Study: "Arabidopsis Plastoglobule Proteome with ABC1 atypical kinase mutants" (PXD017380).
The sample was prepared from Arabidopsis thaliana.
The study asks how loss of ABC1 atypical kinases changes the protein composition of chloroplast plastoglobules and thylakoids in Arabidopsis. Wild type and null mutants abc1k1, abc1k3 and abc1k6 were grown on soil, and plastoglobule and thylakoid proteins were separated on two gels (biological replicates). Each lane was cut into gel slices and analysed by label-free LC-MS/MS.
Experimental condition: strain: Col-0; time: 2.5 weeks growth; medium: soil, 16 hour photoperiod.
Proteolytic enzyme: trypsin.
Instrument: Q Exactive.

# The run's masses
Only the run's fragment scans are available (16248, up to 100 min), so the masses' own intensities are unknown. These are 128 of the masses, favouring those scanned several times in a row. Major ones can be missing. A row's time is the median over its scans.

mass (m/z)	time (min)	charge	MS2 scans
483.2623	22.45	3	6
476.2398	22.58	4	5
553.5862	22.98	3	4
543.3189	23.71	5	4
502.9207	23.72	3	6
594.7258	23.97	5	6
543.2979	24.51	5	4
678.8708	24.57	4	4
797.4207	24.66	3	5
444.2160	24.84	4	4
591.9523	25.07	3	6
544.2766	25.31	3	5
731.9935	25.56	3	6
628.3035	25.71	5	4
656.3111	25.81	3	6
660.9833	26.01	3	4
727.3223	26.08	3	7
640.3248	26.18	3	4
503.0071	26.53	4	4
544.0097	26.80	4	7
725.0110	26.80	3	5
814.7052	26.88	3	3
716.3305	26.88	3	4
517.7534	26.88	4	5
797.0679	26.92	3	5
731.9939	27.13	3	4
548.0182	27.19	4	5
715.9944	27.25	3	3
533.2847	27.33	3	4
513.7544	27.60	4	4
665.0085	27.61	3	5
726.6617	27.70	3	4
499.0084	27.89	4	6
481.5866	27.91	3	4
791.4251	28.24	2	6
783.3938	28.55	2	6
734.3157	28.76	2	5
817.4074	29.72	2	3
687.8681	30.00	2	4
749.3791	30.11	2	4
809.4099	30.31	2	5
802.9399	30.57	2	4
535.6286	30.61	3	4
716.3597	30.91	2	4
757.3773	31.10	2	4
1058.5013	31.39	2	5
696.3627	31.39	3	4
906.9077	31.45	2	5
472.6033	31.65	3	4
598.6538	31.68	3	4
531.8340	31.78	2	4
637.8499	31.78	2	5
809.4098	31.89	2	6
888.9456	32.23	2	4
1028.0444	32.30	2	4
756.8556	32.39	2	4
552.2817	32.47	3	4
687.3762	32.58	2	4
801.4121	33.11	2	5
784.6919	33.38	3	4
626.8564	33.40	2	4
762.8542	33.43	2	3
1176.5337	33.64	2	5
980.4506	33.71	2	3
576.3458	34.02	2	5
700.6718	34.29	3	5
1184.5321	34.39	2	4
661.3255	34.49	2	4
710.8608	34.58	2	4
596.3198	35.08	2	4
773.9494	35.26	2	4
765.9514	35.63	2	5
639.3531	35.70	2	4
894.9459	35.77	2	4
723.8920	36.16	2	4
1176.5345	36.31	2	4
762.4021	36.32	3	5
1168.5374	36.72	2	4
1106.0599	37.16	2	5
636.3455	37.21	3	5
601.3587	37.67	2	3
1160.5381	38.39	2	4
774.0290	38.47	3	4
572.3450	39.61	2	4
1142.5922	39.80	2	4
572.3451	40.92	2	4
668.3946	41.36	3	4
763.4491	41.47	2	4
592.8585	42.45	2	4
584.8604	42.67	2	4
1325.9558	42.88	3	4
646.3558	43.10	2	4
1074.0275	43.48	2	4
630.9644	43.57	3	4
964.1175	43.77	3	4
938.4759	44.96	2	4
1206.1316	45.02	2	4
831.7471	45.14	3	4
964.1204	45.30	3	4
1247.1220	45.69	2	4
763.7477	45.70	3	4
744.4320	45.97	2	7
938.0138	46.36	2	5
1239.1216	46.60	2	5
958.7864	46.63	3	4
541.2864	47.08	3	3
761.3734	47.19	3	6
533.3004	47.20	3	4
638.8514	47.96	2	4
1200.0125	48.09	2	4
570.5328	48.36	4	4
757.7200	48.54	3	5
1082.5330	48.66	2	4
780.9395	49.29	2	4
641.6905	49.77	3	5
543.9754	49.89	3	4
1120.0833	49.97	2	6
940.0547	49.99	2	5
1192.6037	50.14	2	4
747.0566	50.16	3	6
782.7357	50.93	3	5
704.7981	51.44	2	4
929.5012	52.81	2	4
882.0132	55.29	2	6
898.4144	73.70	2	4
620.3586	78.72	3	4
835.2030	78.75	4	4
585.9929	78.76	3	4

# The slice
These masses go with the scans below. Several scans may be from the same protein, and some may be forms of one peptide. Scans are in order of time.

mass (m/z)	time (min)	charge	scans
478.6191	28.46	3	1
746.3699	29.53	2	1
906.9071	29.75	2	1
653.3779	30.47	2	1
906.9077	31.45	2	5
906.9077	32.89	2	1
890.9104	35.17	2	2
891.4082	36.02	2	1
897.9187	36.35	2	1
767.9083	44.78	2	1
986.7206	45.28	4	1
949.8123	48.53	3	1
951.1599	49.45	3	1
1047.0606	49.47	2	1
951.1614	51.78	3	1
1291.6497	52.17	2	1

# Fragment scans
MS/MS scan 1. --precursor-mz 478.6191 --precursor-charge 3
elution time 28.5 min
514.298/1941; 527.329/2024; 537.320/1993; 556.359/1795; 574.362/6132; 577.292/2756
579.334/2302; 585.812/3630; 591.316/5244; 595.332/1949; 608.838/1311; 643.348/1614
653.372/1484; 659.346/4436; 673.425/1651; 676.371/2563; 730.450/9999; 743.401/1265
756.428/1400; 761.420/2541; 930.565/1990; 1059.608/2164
Top candidate: KFVESLGVEKIGK
Probability correct: 99%
Annotation: 730.450 is y7; 574.362 is y5; 591.316 is b5; 761.420 is b7; 1059.608 is y10; 930.565 is y9; 673.425 is y6; 653.372 is y12++; 743.401 is b7-H2O

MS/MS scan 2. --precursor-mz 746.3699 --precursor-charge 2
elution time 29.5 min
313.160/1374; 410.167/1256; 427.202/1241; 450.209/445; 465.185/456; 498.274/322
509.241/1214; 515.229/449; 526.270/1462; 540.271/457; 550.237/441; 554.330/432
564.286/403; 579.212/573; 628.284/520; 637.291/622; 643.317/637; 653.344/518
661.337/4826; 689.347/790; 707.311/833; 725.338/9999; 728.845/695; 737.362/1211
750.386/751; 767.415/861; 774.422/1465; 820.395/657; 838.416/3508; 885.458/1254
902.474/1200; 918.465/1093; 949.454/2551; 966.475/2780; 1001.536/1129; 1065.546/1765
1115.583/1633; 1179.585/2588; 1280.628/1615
Top candidate: NPTNVQLPGM[Oxidation]YNK
Probability correct: 75%
Not ruled out: NPTNVQLP[Oxidation]GMYNK - 20%
Localization is not certain.
Annotation (best match): 725.338 is y6; 661.337 is y6-CH4SO; 838.416 is y7; 966.475 is y8; 1179.585 is y10; 949.454 is y8-NH3; 1065.546 is y9; 1115.583 is y10-CH4SO; 1280.628 is y11; 774.422 is y7-CH4SO; 526.270 is b5; 410.167 is b4-NH3; 509.241 is b5-NH3; 737.362 is p-H2O++; 902.474 is y8-CH4SO; 767.415 is b7; 689.347 is y12++; 750.386 is b7-NH3; 637.291 is b6-NH3; 628.284 is y5; 465.185 is PGM[Oxidation]Y internal

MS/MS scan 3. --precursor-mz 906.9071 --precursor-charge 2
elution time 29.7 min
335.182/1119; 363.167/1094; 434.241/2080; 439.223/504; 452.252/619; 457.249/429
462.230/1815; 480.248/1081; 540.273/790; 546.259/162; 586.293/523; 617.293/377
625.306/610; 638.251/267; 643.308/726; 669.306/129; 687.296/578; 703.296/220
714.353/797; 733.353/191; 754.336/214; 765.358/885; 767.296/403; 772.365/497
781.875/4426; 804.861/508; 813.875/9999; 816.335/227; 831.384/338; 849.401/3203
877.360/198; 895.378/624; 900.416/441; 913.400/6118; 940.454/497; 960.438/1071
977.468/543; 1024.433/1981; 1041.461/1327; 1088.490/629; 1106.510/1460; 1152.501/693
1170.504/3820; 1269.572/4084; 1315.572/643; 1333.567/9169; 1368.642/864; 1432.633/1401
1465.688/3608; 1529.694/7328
Top candidate: unknown

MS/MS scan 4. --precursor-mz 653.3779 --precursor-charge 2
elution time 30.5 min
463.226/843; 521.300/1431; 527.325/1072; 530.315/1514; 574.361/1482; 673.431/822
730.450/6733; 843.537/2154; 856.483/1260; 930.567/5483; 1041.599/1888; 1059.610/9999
Against scan 1, this peptide measures about 128.09 Da lighter. The peaks in common include that scan's y5, y6, y7, y9 and y10. Moved by the same mass: scan 1's b5 to 463.226 (b4 here).
Top candidate: FVESLGVEKIGK
Probability correct: 99%
Annotation: 1059.610 is y10; 730.450 is y7; 930.567 is y9; 843.537 is y8; 1041.599 is y10-H2O; 530.315 is y10++; 574.361 is y5; 521.300 is y10-H2O++; 463.226 is b4; 673.431 is y6

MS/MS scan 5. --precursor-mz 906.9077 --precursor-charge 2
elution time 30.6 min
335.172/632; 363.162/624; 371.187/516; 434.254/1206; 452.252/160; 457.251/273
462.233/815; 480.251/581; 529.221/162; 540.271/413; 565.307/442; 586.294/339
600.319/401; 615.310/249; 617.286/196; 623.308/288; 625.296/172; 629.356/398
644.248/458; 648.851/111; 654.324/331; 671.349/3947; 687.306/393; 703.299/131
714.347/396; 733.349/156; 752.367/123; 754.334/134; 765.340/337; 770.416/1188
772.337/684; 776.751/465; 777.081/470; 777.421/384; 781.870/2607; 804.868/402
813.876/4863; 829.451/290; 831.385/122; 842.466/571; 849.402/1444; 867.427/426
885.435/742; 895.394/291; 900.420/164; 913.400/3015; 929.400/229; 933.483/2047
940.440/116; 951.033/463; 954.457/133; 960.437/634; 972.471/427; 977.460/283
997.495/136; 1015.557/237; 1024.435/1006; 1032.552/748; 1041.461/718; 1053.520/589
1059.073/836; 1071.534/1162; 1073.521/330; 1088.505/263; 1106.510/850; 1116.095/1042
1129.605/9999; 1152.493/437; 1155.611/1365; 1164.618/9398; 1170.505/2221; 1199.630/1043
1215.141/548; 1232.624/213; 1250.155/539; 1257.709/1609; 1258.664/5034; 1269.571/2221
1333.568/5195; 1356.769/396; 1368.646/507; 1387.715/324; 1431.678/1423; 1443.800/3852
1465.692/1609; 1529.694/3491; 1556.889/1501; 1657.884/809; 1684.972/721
Top candidate: unassigned

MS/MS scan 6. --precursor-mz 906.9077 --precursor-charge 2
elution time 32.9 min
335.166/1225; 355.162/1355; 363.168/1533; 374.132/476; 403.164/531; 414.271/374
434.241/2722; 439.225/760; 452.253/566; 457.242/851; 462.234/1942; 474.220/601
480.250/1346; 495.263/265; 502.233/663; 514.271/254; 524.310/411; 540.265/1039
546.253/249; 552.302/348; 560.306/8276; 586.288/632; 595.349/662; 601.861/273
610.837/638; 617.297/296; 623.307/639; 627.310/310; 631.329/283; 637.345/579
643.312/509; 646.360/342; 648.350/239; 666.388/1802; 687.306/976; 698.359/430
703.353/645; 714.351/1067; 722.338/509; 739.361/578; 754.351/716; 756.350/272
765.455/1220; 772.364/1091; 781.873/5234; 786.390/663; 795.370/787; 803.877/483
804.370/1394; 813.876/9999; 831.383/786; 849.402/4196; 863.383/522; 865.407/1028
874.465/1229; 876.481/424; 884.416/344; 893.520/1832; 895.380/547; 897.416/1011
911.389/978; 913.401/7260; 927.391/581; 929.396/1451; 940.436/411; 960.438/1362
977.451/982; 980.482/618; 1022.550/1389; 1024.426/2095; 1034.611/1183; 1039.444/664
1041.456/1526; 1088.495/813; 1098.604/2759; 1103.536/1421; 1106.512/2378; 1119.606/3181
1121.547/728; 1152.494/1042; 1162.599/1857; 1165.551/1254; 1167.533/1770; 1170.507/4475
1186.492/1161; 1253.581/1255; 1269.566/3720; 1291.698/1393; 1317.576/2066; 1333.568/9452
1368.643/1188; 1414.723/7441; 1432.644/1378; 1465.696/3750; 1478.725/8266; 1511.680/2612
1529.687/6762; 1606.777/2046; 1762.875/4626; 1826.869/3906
Top candidate: no peptide assigned

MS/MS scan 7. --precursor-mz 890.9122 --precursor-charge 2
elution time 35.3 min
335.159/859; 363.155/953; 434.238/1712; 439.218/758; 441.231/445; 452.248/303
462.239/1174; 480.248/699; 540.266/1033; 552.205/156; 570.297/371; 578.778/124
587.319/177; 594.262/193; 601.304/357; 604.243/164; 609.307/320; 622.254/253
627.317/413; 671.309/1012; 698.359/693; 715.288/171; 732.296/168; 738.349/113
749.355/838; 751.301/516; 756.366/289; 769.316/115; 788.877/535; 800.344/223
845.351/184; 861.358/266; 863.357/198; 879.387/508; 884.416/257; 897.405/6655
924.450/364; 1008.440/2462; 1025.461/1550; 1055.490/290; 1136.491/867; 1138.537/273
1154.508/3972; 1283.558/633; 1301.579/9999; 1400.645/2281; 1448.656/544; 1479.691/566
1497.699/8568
Top candidate: EGPPVFEQPEMTYEK
Probability correct: 99%
Annotation: 1301.579 is y10; 1497.699 is y12; 897.405 is y7; 1154.508 is y9; 1008.440 is y8-NH3; 1400.645 is y11; 1025.461 is y8; 462.239 is b5-H2O; 540.266 is y4; 671.309 is y5; 1136.491 is y9-H2O; 749.355 is y12++; 439.218 is y3; 480.248 is b5; 1283.558 is y10-H2O; 1479.691 is y12-H2O; 788.877 is y13-H2O++; 751.301 is PEMTYE internal; 879.387 is y7-H2O; 627.317 is b6; 570.297 is PPVFE internal; 601.304 is PVFEQ internal; 609.307 is b6-H2O; 452.248 is a5; 756.366 is b7; 884.416 is b8; 622.254 is PEMTY internal; 800.344 is y6; 738.349 is b7-H2O

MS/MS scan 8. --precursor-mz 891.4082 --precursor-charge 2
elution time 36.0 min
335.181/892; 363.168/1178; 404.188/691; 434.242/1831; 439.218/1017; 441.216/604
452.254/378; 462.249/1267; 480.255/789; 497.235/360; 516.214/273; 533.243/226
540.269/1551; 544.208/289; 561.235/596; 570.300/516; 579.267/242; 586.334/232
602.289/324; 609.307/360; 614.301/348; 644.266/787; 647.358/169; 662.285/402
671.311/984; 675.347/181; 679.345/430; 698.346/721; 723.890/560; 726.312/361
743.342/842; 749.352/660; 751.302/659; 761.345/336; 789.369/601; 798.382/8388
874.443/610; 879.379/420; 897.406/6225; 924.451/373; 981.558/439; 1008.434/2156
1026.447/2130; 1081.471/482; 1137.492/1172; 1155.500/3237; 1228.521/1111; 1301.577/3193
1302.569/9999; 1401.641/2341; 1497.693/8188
Against scan 7, this peptide measures about 0.99 Da heavier. Recurring here: that scan's b5, y3, y4, y5 and y7. Moved by the same mass: that scan's y8 to 1026.447, y9 to 1155.500, y10 to 1302.569, y11 to 1401.641.
Top candidate: EGPPVFEQ[Deamidated]PEMTYEK
Probability correct: 99%
Annotation: 1302.569 is y10; 798.382 is y13++; 897.406 is y7; 1155.500 is y9; 1401.641 is y11; 1008.434 is y8-H2O; 1026.447 is y8; 540.269 is y4; 363.168 is b4-H2O; 1137.492 is y9-H2O; 439.218 is y3; 671.311 is y5; 480.255 is b5; 751.302 is PEMTYE internal; 789.369 is y13-H2O++; 570.300 is PPVFE internal; 879.379 is y7-H2O; 452.254 is a5; 609.307 is b6-H2O; 602.289 is PVFEQ[Deamidated] internal

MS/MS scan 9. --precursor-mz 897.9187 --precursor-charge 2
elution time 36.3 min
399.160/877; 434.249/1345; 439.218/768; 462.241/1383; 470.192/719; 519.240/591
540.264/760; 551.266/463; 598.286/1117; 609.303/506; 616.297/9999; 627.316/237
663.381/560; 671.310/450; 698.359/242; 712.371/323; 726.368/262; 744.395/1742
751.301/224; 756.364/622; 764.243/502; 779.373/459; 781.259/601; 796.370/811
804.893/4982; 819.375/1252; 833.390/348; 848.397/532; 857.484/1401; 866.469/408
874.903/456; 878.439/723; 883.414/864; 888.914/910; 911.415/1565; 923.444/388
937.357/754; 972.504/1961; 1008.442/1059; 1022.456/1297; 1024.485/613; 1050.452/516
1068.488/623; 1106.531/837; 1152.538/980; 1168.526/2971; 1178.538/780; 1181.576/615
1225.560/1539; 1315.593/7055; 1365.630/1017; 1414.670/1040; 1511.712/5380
Compared with scan 7, the neutral mass is about 14.01 Da heavier. Recurring here: that scan's b6, b7, y3, y4 and y5. Moved by the same mass: scan 7's y7 to 911.415, y9 to 1168.526, y10 to 1315.593, y11 to 1414.670, y12 to 1511.712.
Top candidate: EGPPVFEQPE[Methyl]MTYEK
Probability correct: 85%
Annotation: 1315.593 is y10; 1511.712 is y12; 804.893 is y13++; 1168.526 is y9; 911.415 is y7; 462.241 is b5-H2O; 1022.456 is y8-NH3; 1414.670 is y11; 888.914 is p-H2O++; 1106.531 is b10-H2O; 796.370 is y6-H2O; 439.218 is y3; 540.264 is y4; 756.364 is b7; 609.303 is b6-H2O; 671.310 is y5; 833.390 is y14++; 627.316 is b6

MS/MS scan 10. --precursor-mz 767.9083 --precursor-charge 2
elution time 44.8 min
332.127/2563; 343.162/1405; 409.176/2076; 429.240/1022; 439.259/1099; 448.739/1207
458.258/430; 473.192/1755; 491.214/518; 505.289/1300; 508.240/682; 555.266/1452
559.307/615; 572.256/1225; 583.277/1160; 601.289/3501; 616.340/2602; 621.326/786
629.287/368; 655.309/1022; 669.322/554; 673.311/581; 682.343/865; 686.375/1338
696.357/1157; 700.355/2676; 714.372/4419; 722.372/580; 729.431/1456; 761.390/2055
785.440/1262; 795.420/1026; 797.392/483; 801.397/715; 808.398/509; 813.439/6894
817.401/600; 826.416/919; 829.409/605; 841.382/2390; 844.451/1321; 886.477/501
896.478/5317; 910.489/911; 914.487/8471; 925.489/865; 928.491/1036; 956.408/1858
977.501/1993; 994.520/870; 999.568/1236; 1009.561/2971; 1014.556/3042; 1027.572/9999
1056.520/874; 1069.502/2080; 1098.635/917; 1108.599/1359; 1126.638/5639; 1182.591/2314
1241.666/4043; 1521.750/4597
Top candidate: IKDEDIVTLVDQF
Probability correct: 99%
Annotation: 1027.572 is b9; 914.487 is b8; 813.439 is b7; 1126.638 is b10; 896.478 is b8-H2O; 714.372 is b6; 1241.666 is b11; 601.289 is b5; 1009.561 is b9-H2O; 409.176 is y3; 473.192 is DEDI internal; 343.162 is VDQ internal; 686.375 is a6; 505.289 is b9-H2O++; 785.440 is a7; 448.739 is b8-H2O++; 583.277 is b5-H2O; 696.357 is b6-H2O; 795.420 is b7-H2O; 621.326 is y5; 508.240 is y4; 722.372 is y6; 491.214 is y4-NH3

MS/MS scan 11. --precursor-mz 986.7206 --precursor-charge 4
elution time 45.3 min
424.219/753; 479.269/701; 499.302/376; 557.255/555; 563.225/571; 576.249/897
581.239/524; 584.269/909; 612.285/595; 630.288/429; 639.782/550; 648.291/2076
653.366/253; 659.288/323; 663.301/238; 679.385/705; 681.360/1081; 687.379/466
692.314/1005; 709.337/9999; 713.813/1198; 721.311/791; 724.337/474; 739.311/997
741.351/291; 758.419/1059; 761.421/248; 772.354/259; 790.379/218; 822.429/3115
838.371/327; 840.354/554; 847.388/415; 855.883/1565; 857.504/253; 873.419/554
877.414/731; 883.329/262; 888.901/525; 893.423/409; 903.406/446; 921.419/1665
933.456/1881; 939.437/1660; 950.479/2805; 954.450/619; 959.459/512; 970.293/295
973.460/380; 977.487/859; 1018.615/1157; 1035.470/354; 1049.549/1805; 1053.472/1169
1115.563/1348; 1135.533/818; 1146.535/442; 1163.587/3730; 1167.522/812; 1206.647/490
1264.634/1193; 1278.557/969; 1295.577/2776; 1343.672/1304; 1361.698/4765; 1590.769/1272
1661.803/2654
Top candidate: MGGTTQYTVNNQMVNATLMNIADNPTNVQLPGMYNK
Probability correct: 99%
Annotation: 709.337 is y6; 1361.698 is y12; 1163.587 is y10; 822.429 is y7; 950.479 is y8; 1295.577 is b12; 1661.803 is y15; 933.456 is y8-NH3; 1049.549 is y9; 921.419 is b9-H2O; 939.437 is b9; 1343.672 is y12-H2O; 1590.769 is y14; 1264.634 is y11; 1053.472 is b10; 681.360 is y12++; 692.314 is y6-NH3; 739.311 is b7; 1278.557 is b12-NH3; 576.249 is b6; 1167.522 is b11; 721.311 is b7-H2O; 424.219 is y3; 612.285 is y5; 840.354 is b8; 1035.470 is b10-H2O; 653.366 is PTNVQL internal

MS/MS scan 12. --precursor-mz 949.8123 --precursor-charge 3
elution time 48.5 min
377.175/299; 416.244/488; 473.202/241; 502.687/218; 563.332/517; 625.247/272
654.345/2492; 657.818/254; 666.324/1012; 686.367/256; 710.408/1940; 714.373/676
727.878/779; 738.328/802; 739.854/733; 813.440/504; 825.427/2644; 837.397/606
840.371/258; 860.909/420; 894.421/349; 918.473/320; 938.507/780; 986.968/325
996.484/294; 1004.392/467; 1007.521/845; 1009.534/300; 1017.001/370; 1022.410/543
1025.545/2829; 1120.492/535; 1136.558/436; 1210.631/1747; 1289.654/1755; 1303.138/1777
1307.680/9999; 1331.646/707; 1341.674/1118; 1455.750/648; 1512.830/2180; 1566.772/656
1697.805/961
Top candidate: IKDEDIVTLVDQFPGQSIDFFGALR with an aluminium ion in place of three protons (+23.958 Da); the site is not settled
Probability correct: 90%
Annotation: 1307.680 is y12; 1025.545 is y9; 825.427 is y7; 654.345 is y12++; 710.408 is y6; 1289.654 is y12-H2O; 1210.631 is y11; 1007.521 is y9-H2O; 738.328 is b6; 938.507 is y8; 727.878 is y13++; 837.397 is b7; 563.332 is y5; 625.247 is b5

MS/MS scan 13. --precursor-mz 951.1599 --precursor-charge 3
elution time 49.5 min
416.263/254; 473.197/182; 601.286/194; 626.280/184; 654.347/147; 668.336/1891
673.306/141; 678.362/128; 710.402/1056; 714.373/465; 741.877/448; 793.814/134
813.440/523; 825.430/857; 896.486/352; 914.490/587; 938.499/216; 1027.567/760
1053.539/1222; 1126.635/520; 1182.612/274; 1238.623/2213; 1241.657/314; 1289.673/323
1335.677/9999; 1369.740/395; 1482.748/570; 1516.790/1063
Against scan 10, the neutral mass is about 1316.66 Da heavier. Recurring here: scan 10's b5, b6, b7, b8, b9, b10 and b11.
Top candidate: IKDEDIVTLVDQFPGQS[Formyl]IDFFGALR
Probability correct: 90%
Annotation: 1335.677 is y12; 1238.623 is y11; 668.336 is y12++; 1053.539 is y9; 1516.790 is b13; 710.402 is y6; 825.430 is y7; 1027.567 is b9; 914.490 is b8; 1482.748 is y13; 813.440 is b7; 1126.635 is b10; 714.373 is b6; 741.877 is y13++; 1369.740 is b12; 896.486 is b8-H2O; 1241.657 is b11; 416.263 is y4; 601.286 is b5; 626.280 is PGQS[Formyl]ID internal

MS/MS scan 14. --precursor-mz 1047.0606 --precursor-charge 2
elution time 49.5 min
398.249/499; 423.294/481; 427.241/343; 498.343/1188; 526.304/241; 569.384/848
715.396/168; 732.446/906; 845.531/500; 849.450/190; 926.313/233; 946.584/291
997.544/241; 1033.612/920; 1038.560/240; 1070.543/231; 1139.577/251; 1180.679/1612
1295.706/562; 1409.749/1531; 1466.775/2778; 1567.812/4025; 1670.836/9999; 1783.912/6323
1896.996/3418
Top candidate: VPIICTGNDFSTLYAPLIR
Probability correct: 99%
Annotation: 1670.836 is y15; 1783.912 is y16; 1567.812 is y14; 1896.996 is y17; 1466.775 is y13; 1180.679 is y10; 1409.749 is y12; 498.343 is y4; 1033.612 is y9; 732.446 is y6; 569.384 is y5; 1295.706 is y11; 845.531 is y7; 423.294 is b4; 427.241 is PIIC internal; 946.584 is y8; 526.304 is b5; 997.544 is y18++; 1038.560 is p-NH3++

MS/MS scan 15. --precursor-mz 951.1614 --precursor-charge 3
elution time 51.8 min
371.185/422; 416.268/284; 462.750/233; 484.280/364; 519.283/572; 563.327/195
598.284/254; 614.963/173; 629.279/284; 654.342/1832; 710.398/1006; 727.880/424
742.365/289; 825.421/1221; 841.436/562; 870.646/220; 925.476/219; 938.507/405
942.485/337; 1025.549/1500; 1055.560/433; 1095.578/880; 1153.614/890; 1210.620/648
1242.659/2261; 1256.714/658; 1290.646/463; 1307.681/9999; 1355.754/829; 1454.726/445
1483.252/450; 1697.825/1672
Top candidate: IK[Formyl]DEDIVTLVDQFPGQSIDFFGALR
Probability correct: 45%
Not ruled out: [Formyl]-IKDEDIVTLVDQFPGQSIDFFGALR - 40%
Localization is not certain.
Annotation (best match): 1307.681 is y12; 654.342 is y12++; 1697.825 is y15; 1025.549 is y9; 825.421 is y7; 710.398 is y6; 1153.614 is y10; 1210.620 is y11; 519.283 is b9-H2O++; 841.436 is b7; 1290.646 is y12-NH3; 1454.726 is y13; 1055.560 is b9; 727.880 is y13++; 938.507 is y8; 942.485 is b8; 742.365 is b6; 416.268 is y4; 629.279 is b5; 598.284 is PGQSID internal; 563.327 is y5

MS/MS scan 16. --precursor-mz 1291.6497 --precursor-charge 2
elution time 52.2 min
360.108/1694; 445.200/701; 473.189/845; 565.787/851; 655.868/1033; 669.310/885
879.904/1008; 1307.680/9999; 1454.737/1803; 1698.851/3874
Compared with scan 12, the neutral mass is about 265.13 Da lighter. Shared peaks include scan 12's y12. Moved by the same mass: scan 12's b5 to 360.108 (b3 here), b6 to 473.189 (b4 here).
Top candidate: DEDIVTLVDQFPGQSIDFFGALR
Probability correct: 60%
Annotation: 1307.680 is y12; 1454.737 is y13; 360.108 is b3; 473.189 is b4

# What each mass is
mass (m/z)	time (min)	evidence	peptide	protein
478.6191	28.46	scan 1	KFVESLGVEKIGK	RCA
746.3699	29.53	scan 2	NPTNVQLPGM[Oxidation]YNK (site uncertain)	RCA
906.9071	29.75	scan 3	unknown	-
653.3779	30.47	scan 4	FVESLGVEKIGK	RCA
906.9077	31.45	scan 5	unknown	-
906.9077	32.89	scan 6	unknown	-
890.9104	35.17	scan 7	EGPPVFEQPEMTYEK	RCA
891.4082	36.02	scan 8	EGPPVFEQ[Deamidated]PEMTYEK	RCA
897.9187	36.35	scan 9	EGPPVFEQPE[Methyl]MTYEK	RCA
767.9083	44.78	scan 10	IKDEDIVTLVDQF	RCA
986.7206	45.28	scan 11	MGGTTQYTVNNQMVNATLMNIADNPTNVQLPGMYNK	RCA
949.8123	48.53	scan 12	IKDEDIVTLVDQFPGQSIDFFGALR with an aluminium ion in place of three protons (+23.958 Da) (unlocalised)	RCA
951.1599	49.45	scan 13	IKDEDIVTLVDQFPGQS[Formyl]IDFFGALR	RCA
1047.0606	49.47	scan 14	VPIICTGNDFSTLYAPLIR	RCA
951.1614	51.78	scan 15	IK[Formyl]DEDIVTLVDQFPGQSIDFFGALR (site uncertain)	RCA
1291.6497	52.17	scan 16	DEDIVTLVDQFPGQSIDFFGALR (uncertain)	RCA, if the peptide is right

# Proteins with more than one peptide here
- Scans 1, 2, 4, 7, 8, 9, 10, 11, 12, 13, 14 and 15: 8 peptides of Ribulose bisphosphate carboxylase/oxygenase activase, chloroplastic (RCA, P10896). These scans cover residues 237-272, 278-296, 325-349, 359-371 and 378-392 of its 474 residues. Scan 16 may belong here too.